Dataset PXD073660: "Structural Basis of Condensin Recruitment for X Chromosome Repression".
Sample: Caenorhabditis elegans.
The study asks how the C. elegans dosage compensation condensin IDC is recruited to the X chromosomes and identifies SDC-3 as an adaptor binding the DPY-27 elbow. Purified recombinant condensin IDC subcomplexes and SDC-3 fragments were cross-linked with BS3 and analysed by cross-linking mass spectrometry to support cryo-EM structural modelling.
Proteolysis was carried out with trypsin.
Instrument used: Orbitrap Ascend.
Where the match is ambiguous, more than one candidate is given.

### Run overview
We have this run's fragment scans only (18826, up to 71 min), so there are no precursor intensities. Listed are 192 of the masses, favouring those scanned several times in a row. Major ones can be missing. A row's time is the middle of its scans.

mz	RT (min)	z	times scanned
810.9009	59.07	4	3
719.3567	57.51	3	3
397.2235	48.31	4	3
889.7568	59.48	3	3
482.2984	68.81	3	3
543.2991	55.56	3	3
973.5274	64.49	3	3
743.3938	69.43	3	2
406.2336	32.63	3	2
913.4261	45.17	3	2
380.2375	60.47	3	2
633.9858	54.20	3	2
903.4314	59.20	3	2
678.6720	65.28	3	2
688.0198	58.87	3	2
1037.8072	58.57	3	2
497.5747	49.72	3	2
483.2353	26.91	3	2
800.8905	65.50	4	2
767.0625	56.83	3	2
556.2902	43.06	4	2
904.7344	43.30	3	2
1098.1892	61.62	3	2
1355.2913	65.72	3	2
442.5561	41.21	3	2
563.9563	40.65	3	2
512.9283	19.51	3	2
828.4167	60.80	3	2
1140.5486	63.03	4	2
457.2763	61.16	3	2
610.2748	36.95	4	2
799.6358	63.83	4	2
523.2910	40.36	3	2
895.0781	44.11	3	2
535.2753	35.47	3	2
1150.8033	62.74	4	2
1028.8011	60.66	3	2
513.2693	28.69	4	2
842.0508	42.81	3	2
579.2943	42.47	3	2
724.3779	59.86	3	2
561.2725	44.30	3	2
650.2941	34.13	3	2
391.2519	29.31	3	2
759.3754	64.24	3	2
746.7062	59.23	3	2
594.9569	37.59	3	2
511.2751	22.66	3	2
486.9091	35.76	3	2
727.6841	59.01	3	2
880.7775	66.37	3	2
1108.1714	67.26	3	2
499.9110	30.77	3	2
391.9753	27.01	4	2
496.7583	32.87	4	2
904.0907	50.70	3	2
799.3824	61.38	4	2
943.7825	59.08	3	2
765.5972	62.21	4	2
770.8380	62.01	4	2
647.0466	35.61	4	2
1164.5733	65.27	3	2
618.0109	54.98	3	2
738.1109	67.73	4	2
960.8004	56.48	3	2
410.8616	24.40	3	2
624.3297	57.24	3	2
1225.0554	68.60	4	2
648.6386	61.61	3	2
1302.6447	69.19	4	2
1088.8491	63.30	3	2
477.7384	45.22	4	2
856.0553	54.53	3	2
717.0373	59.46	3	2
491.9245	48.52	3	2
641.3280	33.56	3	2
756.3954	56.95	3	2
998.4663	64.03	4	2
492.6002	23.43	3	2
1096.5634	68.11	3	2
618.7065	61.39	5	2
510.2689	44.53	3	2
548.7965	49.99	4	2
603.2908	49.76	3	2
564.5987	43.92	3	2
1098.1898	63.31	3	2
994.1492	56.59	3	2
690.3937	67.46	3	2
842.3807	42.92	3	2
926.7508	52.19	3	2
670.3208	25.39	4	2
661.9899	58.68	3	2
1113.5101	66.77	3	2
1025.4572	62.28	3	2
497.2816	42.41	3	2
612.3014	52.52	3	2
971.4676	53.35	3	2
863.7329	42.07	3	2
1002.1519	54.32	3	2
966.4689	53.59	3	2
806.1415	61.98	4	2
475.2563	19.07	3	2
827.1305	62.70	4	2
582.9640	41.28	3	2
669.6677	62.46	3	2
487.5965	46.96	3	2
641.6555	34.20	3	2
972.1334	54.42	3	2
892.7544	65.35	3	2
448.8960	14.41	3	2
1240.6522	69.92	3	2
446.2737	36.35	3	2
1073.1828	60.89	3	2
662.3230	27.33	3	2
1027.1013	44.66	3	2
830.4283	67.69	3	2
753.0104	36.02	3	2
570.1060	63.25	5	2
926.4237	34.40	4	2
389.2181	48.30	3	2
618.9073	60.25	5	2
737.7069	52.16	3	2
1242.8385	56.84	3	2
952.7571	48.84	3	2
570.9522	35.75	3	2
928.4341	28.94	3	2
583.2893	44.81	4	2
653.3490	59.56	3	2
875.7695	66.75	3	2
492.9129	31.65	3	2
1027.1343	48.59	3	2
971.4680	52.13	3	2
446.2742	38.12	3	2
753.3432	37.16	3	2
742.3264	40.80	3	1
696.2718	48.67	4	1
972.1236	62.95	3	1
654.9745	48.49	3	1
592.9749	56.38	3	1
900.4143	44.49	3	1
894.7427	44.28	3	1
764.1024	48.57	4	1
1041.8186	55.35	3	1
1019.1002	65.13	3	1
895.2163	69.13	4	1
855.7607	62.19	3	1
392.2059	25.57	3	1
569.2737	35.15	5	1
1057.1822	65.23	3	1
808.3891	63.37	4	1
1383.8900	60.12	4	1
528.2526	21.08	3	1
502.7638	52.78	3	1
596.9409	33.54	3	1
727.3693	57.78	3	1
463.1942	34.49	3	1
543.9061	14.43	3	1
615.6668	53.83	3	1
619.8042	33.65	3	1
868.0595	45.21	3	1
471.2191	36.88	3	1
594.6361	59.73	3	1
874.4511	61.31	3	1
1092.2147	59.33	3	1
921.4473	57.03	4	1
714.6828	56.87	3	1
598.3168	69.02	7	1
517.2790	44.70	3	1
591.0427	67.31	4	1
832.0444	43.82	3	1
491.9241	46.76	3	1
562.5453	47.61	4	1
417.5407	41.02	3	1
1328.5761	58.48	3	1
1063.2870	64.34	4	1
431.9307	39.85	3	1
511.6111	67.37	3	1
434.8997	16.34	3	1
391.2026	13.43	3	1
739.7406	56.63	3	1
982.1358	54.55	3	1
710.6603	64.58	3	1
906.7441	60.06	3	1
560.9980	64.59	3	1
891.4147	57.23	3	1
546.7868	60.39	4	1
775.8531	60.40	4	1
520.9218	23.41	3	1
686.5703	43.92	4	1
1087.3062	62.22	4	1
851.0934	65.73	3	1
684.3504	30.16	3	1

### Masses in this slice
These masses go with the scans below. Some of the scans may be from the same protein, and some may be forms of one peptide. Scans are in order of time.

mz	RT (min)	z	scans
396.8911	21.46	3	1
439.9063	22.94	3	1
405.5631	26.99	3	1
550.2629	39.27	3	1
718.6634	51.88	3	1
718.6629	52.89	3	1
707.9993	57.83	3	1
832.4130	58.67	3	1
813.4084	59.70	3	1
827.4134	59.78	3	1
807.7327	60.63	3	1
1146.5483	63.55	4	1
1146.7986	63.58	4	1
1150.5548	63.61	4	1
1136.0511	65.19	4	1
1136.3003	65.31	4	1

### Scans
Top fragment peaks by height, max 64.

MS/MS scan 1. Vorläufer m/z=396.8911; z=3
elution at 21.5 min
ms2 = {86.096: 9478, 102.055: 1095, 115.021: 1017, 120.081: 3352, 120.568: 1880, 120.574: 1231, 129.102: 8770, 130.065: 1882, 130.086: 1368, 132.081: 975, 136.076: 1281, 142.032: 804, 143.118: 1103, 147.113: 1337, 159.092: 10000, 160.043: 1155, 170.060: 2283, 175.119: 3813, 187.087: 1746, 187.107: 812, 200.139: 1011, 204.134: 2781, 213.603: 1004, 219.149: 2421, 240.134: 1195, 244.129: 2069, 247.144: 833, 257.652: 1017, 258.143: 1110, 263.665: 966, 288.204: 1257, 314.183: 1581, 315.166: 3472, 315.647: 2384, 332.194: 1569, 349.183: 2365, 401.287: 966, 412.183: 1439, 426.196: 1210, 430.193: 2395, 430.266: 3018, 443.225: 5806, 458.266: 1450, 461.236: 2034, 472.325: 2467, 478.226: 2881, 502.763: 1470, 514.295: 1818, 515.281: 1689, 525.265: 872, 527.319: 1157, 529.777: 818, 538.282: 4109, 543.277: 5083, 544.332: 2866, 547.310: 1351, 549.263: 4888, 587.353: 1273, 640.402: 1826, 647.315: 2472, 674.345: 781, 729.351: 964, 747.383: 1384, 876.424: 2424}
Peak annotations:
y1: 175.119
y3: 349.183
y4: 478.226
y5: 549.263
b4: 430.266
b5: 527.319
b6: 640.402
immonium L/I: 86.096
immonium E: 102.055
Leading candidate: KSTLPLAESSR 99%
From: Condensin complex subunit dpy-26 (dpy-26, G5EGE9)

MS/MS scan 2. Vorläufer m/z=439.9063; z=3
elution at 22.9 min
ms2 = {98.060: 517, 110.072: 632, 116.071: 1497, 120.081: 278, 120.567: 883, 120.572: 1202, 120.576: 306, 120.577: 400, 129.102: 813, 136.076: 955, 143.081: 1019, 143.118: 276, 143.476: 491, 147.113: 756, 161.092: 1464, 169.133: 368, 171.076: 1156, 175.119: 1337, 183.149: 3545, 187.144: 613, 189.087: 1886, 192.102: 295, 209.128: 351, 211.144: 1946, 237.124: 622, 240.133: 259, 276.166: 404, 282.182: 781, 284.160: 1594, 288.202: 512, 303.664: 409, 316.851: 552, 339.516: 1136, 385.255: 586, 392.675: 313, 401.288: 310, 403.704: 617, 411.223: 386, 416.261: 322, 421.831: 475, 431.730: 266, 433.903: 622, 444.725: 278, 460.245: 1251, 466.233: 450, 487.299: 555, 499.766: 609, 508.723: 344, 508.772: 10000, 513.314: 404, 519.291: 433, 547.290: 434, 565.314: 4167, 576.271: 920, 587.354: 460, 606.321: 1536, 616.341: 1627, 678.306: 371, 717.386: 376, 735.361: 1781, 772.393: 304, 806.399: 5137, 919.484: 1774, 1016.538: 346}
Peak annotations:
y1: 147.113
y4: 519.291
y5: 606.321
y5 2+: 303.664
y6: 735.361
y7: 806.399
y7 2+: 403.704
y8: 919.484
y8 2+: 460.245
y9: 1016.538
y9 2+: 508.772
y9 3+: 339.516
y10 2+: 565.314
b2: 189.087
y1-H2O: 129.102
y9-H2O 2+: 499.766
b2-H2O: 171.076
b3-H2O: 284.160
a2: 161.092
prec-H2O 3+: 433.903
internal LP-CO: 183.149
internal LP: 211.144
internal PLA: 282.182
internal PLAE: 411.223
Leading candidate: STLPLAESSREK 99%
From: Condensin complex subunit dpy-26 (dpy-26, G5EGE9)

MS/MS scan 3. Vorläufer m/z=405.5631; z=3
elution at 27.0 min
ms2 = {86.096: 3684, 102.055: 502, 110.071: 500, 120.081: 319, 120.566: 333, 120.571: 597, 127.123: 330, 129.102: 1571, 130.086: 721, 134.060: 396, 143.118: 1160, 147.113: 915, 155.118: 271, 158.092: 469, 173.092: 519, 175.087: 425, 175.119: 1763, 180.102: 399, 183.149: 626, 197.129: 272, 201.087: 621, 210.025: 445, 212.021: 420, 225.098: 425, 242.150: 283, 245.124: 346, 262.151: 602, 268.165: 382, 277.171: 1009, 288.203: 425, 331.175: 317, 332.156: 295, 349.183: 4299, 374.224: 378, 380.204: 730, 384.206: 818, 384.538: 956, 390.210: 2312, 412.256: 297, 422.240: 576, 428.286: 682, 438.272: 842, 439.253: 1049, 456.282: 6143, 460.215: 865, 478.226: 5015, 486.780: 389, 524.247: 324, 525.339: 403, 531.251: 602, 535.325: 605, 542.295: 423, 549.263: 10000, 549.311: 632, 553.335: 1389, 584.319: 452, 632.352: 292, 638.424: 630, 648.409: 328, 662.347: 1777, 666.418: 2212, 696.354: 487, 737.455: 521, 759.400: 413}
Compared with scan 1, the neutral mass is about 26.02 Da heavier. The peaks in common include that scan's y1, y3, y4 and y5. Moved by the same mass: scan 1's b4 to 456.282, b5 to 553.335, b6 to 666.418.
Peak annotations:
y1: 175.119
y2: 262.151
y3: 349.183
y4: 478.226
y5: 549.263
y6: 662.347
y7: 759.400
y7 2+: 380.204
b1: 155.118
b2: 242.150
b4: 456.282
b5: 553.335
b5 2+: 277.171
b6: 666.418
b7: 737.455
y1-NH3: 158.092
y2-NH3: 245.124
y3-H2O: 331.175
y3-NH3: 332.156
y4-H2O: 460.215
y5-H2O: 531.251
b4-H2O: 438.272
b4-NH3: 439.253
b5-H2O: 535.325
b5-H2O 2+: 268.165
b6-H2O: 648.409
a1: 127.123
a4: 428.286
a5: 525.339
a6: 638.424
internal AE-CO: 173.092
internal AE: 201.087
immonium L/I: 86.096
immonium E: 102.055
Leading candidate: (+26)-KSTLPLAESSR 50%; or something else 50%
From: Condensin complex subunit dpy-26 (dpy-26, G5EGE9), if the peptide is right

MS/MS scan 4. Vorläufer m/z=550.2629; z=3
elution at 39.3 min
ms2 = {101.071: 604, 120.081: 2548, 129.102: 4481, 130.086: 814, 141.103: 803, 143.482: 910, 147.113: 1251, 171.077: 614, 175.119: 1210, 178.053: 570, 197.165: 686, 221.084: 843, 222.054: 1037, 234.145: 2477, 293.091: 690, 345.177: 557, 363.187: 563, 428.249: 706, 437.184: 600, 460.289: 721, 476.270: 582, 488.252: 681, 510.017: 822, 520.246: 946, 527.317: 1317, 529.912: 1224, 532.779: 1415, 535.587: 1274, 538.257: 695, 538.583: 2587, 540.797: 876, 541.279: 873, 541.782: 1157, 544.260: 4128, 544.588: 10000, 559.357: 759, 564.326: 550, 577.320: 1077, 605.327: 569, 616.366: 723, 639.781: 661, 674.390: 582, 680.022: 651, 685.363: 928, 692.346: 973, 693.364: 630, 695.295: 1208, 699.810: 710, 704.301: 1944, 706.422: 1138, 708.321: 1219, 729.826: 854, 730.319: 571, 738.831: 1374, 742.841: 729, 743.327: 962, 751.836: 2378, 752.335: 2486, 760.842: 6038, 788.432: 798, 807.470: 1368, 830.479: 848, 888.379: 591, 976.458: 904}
Peak annotations:
y1: 147.113
y2: 234.145
y3: 363.187
y4: 476.270
y5: 577.320
y6: 692.346
y12 2+: 704.301
y13 2+: 760.842
b12 2+: 708.321
b13 2+: 751.836
y1-H2O: 129.102
y1-NH3: 130.086
y3-H2O: 345.177
y9-H2O: 976.458
y12-H2O 2+: 695.295
b6-NH3: 752.335
b12-NH3 2+: 699.810
b13-NH3 2+: 743.327
prec-H2O 3+: 544.260
prec-NH3 3+: 544.588
immonium F: 120.081
Leading candidate: KLEVFNTSDTLESK, carrying a calcium ion in place of two protons (+37.947 Da) at an undetermined site 90%
From: Condensin complex subunit dpy-26 (dpy-26, G5EGE9)

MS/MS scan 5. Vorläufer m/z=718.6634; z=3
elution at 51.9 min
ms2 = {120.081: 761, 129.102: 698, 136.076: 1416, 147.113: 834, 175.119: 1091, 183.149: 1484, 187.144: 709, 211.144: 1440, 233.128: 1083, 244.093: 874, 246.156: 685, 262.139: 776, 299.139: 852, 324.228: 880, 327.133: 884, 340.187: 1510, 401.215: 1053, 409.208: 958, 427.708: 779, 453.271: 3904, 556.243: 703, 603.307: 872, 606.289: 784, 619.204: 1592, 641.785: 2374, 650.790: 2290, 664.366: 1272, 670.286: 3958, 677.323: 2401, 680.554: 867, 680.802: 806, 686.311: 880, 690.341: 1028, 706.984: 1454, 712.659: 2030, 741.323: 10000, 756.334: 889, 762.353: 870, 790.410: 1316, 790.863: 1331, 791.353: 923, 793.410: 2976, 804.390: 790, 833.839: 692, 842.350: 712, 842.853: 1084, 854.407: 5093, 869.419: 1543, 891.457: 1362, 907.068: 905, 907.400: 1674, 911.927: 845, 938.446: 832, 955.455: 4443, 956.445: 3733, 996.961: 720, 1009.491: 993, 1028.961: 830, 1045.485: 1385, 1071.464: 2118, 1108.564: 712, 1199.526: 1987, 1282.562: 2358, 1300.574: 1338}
Peak annotations:
y1: 147.113
y2: 262.139
y3: 409.208
y4: 556.243
y5: 670.286
y6: 741.323
y7: 854.407
y7 2+: 427.708
y8: 955.455
b2: 211.144
b3: 324.228
b4: 453.271
b6: 664.366
b7: 793.410
b8: 956.445
b9: 1071.464
b10: 1199.526
b11: 1300.574
y1-H2O: 129.102
y5-CH4SO: 606.289
y5-NH3 2+: 327.133
y6-CH4SO: 677.323
y7-CH4SO: 790.410
y8-CH4SO: 891.457
y14-H2O 2+: 842.350
b11-H2O: 1282.562
a2: 183.149
prec-H2O 3+: 712.659
internal NE: 244.093
internal PIE: 340.187
internal PNEM(diox)D: 619.204
immonium F: 120.081
y14-H2O 2+ isotope: 842.853
Leading candidate: LPIEPNEM(diox)DQTLANM(ox)FDK 85%; or something else 15%
From: Condensin complex subunit dpy-26 (dpy-26, G5EGE9)

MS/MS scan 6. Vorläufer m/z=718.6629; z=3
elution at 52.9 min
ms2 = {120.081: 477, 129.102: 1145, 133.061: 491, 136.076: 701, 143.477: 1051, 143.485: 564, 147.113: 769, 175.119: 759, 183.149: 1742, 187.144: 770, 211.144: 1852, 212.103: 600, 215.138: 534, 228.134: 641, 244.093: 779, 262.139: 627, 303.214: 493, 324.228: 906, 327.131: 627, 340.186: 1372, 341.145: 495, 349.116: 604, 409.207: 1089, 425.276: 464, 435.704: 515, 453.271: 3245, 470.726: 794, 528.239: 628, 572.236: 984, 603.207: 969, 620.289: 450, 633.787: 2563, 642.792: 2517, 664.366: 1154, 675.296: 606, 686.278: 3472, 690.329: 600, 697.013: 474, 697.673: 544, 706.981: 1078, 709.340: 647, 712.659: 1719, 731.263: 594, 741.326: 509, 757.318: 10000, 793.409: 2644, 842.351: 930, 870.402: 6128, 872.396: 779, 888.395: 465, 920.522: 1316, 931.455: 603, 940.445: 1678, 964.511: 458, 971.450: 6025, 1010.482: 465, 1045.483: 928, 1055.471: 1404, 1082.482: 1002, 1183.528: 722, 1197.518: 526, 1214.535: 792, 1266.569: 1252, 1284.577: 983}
The same precursor as scan 5. A modification may sit on another residue here, which would move the fragments between the two sites. Shared peaks include scan 5's b2, b3, b4, b6, b7, y1, y2 and y3.
Peak annotations:
y1: 147.113
y2: 262.139
y3: 409.207
y4: 572.236
y5: 686.278
y6: 757.318
y7: 870.402
y7 2+: 435.704
y8: 971.450
y10: 1214.535
b2: 211.144
b3: 324.228
b4: 453.271
b6: 664.366
b7: 793.409
b8: 940.445
b9: 1055.471
b10: 1183.528
b11: 1284.577
y1-H2O: 129.102
y9-NH3: 1082.482
y10-NH3: 1197.518
y14-H2O 2+: 842.351
b11-H2O: 1266.569
a2: 183.149
a4: 425.276
prec-H2O 3+: 712.659
internal TL-CO: 187.144
internal PN: 212.103
internal TL: 215.138
internal NE: 244.093
internal PIE: 340.186
internal EPN: 341.145
internal ANM(diox): 349.116
internal PNEM(ox)D: 603.207
internal PNEM(ox)DQ: 731.263
immonium F: 120.081
Leading candidate: LPIEPNEM(ox)DQTLANM(diox)FDK 85%; or something else 15%
From: Condensin complex subunit dpy-26 (dpy-26, G5EGE9)

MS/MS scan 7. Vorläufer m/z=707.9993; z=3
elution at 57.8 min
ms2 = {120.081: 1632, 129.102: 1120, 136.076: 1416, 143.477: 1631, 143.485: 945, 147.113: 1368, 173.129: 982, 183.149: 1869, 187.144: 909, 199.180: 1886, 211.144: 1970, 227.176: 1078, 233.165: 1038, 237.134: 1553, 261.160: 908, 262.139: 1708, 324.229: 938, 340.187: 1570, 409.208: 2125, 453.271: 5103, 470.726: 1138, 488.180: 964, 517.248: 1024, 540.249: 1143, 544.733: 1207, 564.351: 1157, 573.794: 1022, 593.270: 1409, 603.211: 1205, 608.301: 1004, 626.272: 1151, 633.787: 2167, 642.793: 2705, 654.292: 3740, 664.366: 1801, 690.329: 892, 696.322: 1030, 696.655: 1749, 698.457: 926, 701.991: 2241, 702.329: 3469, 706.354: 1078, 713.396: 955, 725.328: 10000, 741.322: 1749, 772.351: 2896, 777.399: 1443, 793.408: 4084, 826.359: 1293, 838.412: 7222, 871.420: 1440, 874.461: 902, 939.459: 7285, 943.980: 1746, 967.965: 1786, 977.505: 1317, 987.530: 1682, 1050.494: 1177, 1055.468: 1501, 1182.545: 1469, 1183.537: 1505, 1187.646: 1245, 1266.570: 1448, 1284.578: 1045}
Relative to scan 6, this peptide measures about 31.99 Da lighter. Recurring here: that scan's b6, b7, b9, b10, b11, y1, y2 and y3. Shifted by that mass: that scan's y4 to 540.249, y5 to 654.292, y6 to 725.328, y7 to 838.412, y8 to 939.459.
Peak annotations:
y1: 147.113
y2: 262.139
y3: 409.208
y4: 540.249
y5: 654.292
y6: 725.328
y7: 838.412
y8: 939.459
y10: 1182.545
b2: 211.144
b3: 324.229
b4: 453.271
b6: 664.366
b7: 793.408
b9: 1055.468
b10: 1183.537
b11: 1284.578
y1-H2O: 129.102
y9-NH3: 1050.494
y14-H2O 2+: 826.359
b11-H2O: 1266.570
a2: 183.149
prec-H2O 3+: 701.991
prec-NH3 3+: 702.329
internal PIE: 340.187
internal PNEM(ox): 488.180
internal PNEM(ox)D: 603.211
immonium F: 120.081
Leading candidate: LPIEPNEM(ox)DQTLANMFDK 95%
From: Condensin complex subunit dpy-26 (dpy-26, G5EGE9)

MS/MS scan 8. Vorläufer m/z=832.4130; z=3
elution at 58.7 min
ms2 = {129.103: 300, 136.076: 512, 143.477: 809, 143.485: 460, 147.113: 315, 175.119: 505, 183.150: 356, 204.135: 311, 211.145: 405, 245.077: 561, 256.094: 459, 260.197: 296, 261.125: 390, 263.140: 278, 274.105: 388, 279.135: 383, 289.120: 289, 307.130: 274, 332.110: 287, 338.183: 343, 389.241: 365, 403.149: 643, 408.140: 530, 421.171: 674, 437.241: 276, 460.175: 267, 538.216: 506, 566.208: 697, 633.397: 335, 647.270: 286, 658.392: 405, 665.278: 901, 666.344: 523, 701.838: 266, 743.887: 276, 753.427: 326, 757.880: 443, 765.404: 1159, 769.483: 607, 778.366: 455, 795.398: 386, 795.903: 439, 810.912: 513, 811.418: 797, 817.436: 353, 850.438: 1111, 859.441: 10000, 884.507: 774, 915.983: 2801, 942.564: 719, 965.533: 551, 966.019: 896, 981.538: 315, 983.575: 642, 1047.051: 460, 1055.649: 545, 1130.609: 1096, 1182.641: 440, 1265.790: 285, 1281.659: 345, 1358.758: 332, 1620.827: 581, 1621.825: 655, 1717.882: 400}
Peak annotations:
y1: 147.113
y2: 204.135
y6: 753.427
y8: 981.538
y11: 1281.659
y14: 1620.827
y14 2+: 810.912
y15: 1717.882
y15 2+: 859.441
y16 2+: 915.983
y18 2+: 1047.051
b3: 274.105
b4: 403.149
b5: 566.208
b6: 665.278
b7: 778.366
y1-H2O: 129.103
y7-H2O: 850.438
b3-H2O: 256.094
b6-H2O: 647.270
a5: 538.216
internal LP-CO: 183.150
internal LP: 211.145
internal DE: 245.077
internal YV: 263.140
internal SDE: 332.110
internal DEY: 408.140
internal PPLE: 437.241
immonium Y: 136.076
y14 2+ isotope: 811.418
y14 isotope: 1621.825
Leading candidate: ASDEYVLPPLEANDLDEH(cam)LIGK 50%; or ASDEYVLPPLEANDLDE(cam)HLIGK 20%; or something else 30%
From: Condensin complex subunit dpy-26 (dpy-26, G5EGE9), if the peptide is right

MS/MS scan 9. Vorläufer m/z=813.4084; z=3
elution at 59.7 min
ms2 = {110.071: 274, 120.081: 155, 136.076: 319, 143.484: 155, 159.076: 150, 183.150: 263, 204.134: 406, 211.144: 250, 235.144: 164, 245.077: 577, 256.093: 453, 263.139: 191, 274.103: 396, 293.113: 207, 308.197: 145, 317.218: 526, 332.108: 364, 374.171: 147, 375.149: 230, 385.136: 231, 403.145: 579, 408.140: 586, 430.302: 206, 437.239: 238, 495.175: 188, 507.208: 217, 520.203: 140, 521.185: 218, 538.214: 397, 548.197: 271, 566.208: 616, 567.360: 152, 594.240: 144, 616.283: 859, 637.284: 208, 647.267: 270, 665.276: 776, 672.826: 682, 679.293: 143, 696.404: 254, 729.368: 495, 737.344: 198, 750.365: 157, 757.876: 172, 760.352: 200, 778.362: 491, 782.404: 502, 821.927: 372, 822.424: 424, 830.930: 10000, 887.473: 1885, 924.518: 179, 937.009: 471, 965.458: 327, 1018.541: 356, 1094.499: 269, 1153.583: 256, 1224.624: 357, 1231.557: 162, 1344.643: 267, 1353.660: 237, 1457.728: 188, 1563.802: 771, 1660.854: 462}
Peak annotations:
y2: 204.134
y3: 317.218
y4: 430.302
y5: 567.360
y6: 696.404
y8: 924.518
y10: 1153.583
y11: 1224.624
y12: 1353.660
y14: 1563.802
y14 2+: 782.404
y15: 1660.854
y15 2+: 830.930
y16 2+: 887.473
y17 2+: 937.009
y18 2+: 1018.541
b2: 159.076
b3: 274.103
b4: 403.145
b5: 566.208
b6: 665.276
b7: 778.362
y15-H2O 2+: 821.927
y15-NH3 2+: 822.424
b3-H2O: 256.093
b4-H2O: 385.136
b5-H2O: 548.197
b6-H2O: 647.267
b7-H2O: 760.352
a4: 375.149
a5: 538.214
a6: 637.284
a7: 750.365
internal LP-CO: 183.150
internal LP: 211.144
internal YV-CO: 235.144
internal DE: 245.077
internal YV: 263.139
internal EY: 293.113
internal LPP: 308.197
internal SDE: 332.108
internal DEY: 408.140
internal PPLE: 437.239
internal SDEY: 495.175
internal DEYV: 507.208
immonium H: 110.071
immonium Y: 136.076
Leading candidate: ASDEYVLPPLEANDLDEHLIGK 99%
From: Condensin complex subunit dpy-26 (dpy-26, G5EGE9)

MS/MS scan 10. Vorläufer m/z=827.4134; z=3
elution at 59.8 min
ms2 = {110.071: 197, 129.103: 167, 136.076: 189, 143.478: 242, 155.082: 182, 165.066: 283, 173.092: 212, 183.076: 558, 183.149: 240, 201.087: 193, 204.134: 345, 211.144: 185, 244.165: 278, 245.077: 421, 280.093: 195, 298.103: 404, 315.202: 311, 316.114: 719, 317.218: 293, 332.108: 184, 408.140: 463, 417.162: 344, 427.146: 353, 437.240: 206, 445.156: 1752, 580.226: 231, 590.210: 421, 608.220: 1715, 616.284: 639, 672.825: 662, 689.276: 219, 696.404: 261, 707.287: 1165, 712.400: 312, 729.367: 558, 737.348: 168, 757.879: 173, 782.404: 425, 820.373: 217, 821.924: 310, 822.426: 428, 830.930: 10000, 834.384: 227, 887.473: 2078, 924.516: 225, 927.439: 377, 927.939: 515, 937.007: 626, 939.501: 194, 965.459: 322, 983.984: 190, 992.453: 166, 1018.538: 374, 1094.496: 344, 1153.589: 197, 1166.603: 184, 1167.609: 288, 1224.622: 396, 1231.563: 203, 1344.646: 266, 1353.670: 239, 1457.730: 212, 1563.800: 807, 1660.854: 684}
Against scan 9, this peptide measures about 42.01 Da heavier. Shared peaks include scan 9's y12, y14, y14 2+, y15, y15 2+, y16 2+, y17 2+ and y18 2+. Moved by the same mass: scan 9's b2 to 201.087, b3 to 316.114, b4 to 445.156, b5 to 608.220, b6 to 707.287.
Peak annotations:
y2: 204.134
y3: 317.218
y6: 696.404
y8: 924.516
y10: 1153.589
y11: 1224.622
y12: 1353.670
y14: 1563.800
y14 2+: 782.404
y15: 1660.854
y15 2+: 830.930
y16 2+: 887.473
y17 2+: 937.007
y18 2+: 1018.538
b2: 201.087
b3: 316.114
b4: 445.156
b5: 608.220
b6: 707.287
b7: 820.373
y1-H2O: 129.103
y15-H2O 2+: 821.924
b2-H2O: 183.076
b3-H2O: 298.103
b4-H2O: 427.146
b5-H2O: 590.210
b6-H2O: 689.276
a2: 173.092
a4: 417.162
a5: 580.226
internal LP-CO: 183.149
internal LP: 211.144
internal DE: 245.077
internal SDE: 332.108
internal DEY: 408.140
internal PPLE: 437.240
immonium H: 110.071
immonium Y: 136.076
y15-H2O 2+ isotope: 822.426
Leading candidate: (ac)-ASDEYVLPPLEANDLDEHLIGK 85%; or something else 15%
From: Condensin complex subunit dpy-26 (dpy-26, G5EGE9)

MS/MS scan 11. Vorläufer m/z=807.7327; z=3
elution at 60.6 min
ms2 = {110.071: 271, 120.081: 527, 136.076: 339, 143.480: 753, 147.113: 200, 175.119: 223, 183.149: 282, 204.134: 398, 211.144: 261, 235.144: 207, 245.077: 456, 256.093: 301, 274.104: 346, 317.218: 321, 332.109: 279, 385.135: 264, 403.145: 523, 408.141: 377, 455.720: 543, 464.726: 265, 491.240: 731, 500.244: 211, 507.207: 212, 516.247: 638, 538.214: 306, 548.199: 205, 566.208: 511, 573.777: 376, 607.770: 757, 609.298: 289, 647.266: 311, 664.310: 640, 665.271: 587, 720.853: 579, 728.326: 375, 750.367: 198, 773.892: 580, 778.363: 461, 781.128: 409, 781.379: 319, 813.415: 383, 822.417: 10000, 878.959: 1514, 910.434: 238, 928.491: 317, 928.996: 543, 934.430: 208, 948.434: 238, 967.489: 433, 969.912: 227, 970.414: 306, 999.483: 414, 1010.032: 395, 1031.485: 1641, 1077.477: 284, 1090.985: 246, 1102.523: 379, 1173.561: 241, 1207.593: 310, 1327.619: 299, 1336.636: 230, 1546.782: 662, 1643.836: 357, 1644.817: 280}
Against scan 9, this peptide measures about 17.03 Da lighter. Shared peaks include scan 9's b3, b4, b5, b6, b7, y2 and y3. Moved by the same mass, divided by the ion's charge: scan 9's y11 to 1207.593, y12 to 1336.636, y14 to 1546.782, y14 2+ to 773.892, y15 to 1643.836.
Peak annotations:
y1: 147.113
y2: 204.134
y3: 317.218
y11: 1207.593
y12: 1336.636
y14: 1546.782
y14 2+: 773.892
y15: 1643.836
y15 2+: 822.417
y16 2+: 878.959
y17 2+: 928.491
y18 2+: 1010.032
b3: 274.104
b4: 403.145
b5: 566.208
b6: 665.271
b7: 778.363
y15-H2O 2+: 813.415
b3-H2O: 256.093
b4-H2O: 385.135
b5-H2O: 548.199
b6-H2O: 647.266
a5: 538.214
a7: 750.367
internal LP-CO: 183.149
internal LP: 211.144
internal DE: 245.077
internal SDE: 332.109
internal DEY: 408.141
internal DEYV: 507.207
immonium H: 110.071
immonium Y: 136.076
y17 2+ isotope: 928.996
Leading candidate: ASDEYVLPPLEAN(-nh3)DLDEHLIGK 65%; or something else 35%
From: Condensin complex subunit dpy-26 (dpy-26, G5EGE9), if the peptide is right

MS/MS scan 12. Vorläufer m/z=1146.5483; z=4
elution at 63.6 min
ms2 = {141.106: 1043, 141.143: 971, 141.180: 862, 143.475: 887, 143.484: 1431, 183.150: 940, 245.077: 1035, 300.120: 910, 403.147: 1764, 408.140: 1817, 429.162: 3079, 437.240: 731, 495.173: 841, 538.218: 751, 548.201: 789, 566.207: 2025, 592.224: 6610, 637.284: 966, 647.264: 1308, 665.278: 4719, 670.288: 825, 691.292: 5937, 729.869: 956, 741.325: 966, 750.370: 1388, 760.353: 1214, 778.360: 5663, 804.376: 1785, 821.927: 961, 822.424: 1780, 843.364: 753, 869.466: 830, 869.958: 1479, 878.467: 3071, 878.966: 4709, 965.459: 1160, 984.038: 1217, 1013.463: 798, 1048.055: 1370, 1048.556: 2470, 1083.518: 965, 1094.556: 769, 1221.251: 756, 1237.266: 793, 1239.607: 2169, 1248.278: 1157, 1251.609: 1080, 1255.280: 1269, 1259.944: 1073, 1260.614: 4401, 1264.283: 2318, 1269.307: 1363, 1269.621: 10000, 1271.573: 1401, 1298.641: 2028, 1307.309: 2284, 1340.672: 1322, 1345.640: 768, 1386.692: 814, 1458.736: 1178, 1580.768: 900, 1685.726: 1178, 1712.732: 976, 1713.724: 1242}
Peak annotations: no ion series assigned
Leading candidate: unidentified

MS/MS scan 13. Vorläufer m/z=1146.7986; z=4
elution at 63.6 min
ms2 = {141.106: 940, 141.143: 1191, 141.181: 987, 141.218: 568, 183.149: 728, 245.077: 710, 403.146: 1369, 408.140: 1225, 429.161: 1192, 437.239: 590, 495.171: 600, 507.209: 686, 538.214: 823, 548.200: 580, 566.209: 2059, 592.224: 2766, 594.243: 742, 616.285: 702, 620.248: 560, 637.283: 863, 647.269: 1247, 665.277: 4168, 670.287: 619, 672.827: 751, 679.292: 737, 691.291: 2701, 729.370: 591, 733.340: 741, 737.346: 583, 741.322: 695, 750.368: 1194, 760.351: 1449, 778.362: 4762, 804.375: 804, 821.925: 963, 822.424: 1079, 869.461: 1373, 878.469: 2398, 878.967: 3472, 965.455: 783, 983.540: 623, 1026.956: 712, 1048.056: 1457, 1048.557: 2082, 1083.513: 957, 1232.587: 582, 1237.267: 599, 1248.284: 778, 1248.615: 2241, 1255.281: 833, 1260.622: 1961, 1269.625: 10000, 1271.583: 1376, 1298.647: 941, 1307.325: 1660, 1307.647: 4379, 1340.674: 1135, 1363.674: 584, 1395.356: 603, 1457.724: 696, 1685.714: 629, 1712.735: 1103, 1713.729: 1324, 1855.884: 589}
Peak annotations: no ion series assigned
Leading candidate: unassigned

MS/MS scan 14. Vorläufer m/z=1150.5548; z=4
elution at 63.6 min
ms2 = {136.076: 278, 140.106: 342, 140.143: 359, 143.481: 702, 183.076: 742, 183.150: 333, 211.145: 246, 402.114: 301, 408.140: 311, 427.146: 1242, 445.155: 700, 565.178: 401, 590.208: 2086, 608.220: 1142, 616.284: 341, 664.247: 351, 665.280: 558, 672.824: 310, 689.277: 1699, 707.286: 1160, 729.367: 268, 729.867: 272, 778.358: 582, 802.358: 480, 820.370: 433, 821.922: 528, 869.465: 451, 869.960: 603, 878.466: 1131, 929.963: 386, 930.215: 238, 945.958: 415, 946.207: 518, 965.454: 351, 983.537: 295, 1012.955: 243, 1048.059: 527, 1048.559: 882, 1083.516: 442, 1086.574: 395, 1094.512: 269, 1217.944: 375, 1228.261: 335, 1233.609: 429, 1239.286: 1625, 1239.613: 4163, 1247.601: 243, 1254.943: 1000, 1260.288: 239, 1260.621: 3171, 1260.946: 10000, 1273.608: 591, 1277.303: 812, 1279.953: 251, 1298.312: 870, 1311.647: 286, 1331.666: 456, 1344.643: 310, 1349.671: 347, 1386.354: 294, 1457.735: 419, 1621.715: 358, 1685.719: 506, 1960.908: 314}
Peak annotations:
y9: 1083.516
b6: 665.280
b7: 778.358
b22 2+: 1239.613
immonium Y: 136.076
Leading candidate: ASDEYVLPPLEANDLDEHLIGK(cm)LPIEPNEMDQTLANM(ox)FDK 25%; or something else 75%
From: Condensin complex subunit dpy-26 (dpy-26, G5EGE9), if the peptide is right

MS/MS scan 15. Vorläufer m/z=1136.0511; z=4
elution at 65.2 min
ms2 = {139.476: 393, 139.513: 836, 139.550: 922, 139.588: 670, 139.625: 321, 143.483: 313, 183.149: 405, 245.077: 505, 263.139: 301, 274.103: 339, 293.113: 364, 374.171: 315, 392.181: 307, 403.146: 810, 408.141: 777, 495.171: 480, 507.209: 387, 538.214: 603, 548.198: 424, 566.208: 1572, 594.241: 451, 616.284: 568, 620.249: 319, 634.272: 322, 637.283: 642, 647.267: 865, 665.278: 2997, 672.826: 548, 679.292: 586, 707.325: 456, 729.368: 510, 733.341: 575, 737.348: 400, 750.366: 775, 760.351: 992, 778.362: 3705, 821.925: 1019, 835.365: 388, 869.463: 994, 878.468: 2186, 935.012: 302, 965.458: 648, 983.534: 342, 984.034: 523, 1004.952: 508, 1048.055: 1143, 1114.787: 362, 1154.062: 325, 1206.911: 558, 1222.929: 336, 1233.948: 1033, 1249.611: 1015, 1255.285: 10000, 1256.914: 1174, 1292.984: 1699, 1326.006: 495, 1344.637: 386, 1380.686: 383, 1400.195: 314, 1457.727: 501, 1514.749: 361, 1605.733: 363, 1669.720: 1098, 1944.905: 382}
Against scan 9, the neutral mass is about 2102.97 Da heavier. Shared peaks include that scan's b3, b4, b5, b6 and b7.
Peak annotations:
y14: 1669.720
y14 2+: 835.365
y20 2+: 1154.062
y24 2+: 1400.195
y25 2+: 1457.727
y32 3+: 1222.929
y33 3+: 1255.285
y34 3+: 1292.984
y35 3+: 1326.006
b3: 274.103
b4: 403.146
b5: 566.208
b6: 665.278
b7: 778.362
b18 2+: 1004.952
y3-NH3: 392.181
y6-H2O: 707.325
y14-CH4SO: 1605.733
y17-CH4SO: 1944.905
b5-H2O: 548.198
b6-H2O: 647.267
b7-H2O: 760.351
a5: 538.214
a6: 637.283
a7: 750.366
internal DE: 245.077
internal YV: 263.139
internal EY: 293.113
internal DEY: 408.141
internal SDEY: 495.171
internal DEYV: 507.209
Leading candidate: ASDEYVLPPLEANDLDEHLIGKLPIEPNEM(ox)DQTLANMFDK 50%; or ASDEYVLPPLEANDLDEHLIGKLPIEPNEMDQTLANM(ox)FDK 40%
From: Condensin complex subunit dpy-26 (dpy-26, G5EGE9)

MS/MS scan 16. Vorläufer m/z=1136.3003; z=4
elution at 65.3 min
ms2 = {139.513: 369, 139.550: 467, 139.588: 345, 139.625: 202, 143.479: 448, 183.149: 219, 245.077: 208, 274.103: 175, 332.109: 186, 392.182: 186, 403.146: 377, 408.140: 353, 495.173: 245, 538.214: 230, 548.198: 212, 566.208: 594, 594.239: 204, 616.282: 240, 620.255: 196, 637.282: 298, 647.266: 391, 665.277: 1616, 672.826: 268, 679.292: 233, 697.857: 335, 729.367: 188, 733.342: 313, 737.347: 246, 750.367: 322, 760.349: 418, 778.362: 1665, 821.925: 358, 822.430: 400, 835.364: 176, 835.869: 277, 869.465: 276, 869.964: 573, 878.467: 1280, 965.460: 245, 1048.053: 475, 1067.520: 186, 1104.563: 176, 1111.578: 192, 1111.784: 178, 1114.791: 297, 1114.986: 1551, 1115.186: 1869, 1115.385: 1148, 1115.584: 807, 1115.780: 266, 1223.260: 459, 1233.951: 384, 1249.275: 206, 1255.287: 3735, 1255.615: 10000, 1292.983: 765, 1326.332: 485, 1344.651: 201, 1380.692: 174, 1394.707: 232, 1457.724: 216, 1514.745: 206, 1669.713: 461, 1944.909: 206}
Peak annotations:
y9: 1067.520
y14: 1669.713
y14 2+: 835.364
y33 3+: 1255.287
y34 3+: 1292.983
b3: 274.103
b4: 403.146
b5: 566.208
b6: 665.277
b7: 778.362
y3-NH3: 392.182
y17-CH4SO: 1944.909
b5-H2O: 548.198
b6-H2O: 647.266
b7-H2O: 760.349
a5: 538.214
a6: 637.282
a7: 750.367
internal SDE: 332.109
internal DEY: 408.140
internal SDEY: 495.173
y14 2+ isotope: 835.869
y33 3+ isotope: 1255.615
Leading candidate: ASDEYVLPPLEANDLDEHLIGKLPIEPNEM(ox)DQTLANMFDK with an M+1 precursor 50%; or something else 50%
From: Condensin complex subunit dpy-26 (dpy-26, G5EGE9), if the peptide is right

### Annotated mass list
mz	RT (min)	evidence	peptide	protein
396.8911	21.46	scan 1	KSTLPLAESSR	dpy-26
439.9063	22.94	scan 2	STLPLAESSREK	dpy-26
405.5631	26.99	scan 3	(+26)-KSTLPLAESSR (uncertain)	dpy-26, if the peptide is right
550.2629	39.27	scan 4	KLEVFNTSDTLESK with a calcium ion in place of two protons (+37.947 Da) (unlocalised)	dpy-26
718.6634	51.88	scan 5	LPIEPNEM(diox)DQTLANM(ox)FDK	dpy-26
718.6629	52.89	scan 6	LPIEPNEM(ox)DQTLANM(diox)FDK	dpy-26
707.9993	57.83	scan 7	LPIEPNEM(ox)DQTLANMFDK	dpy-26
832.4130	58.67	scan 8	ASDEYVLPPLEANDLDEH(cam)LIGK (uncertain)	dpy-26, if the peptide is right
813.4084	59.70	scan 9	ASDEYVLPPLEANDLDEHLIGK	dpy-26
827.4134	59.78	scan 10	(ac)-ASDEYVLPPLEANDLDEHLIGK	dpy-26
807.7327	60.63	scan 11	ASDEYVLPPLEAN(-nh3)DLDEHLIGK (uncertain)	dpy-26, if the peptide is right
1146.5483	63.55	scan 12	unlabelled	-
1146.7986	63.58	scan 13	unlabelled	-
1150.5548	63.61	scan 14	ASDEYVLPPLEANDLDEHLIGK(cm)LPIEPNEMDQTLANM(ox)FDK (only a guess)	dpy-26, if the peptide is right
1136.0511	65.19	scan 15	ASDEYVLPPLEANDLDEHLIGKLPIEPNEM(ox)DQTLANMFDK (site uncertain)	dpy-26
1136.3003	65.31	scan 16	ASDEYVLPPLEANDLDEHLIGKLPIEPNEM(ox)DQTLANMFDK with an M+1 precursor (uncertain)	dpy-26, if the peptide is right

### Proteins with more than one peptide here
- Scans 1, 2, 4, 5, 6, 7, 9, 10 and 15: 6 peptides of Condensin complex subunit dpy-26 (dpy-26, G5EGE9). These scans cover residues 368-380 and 444-497 of its 1263 residues. Scans 3, 8, 11, 14 and 16 may belong here too.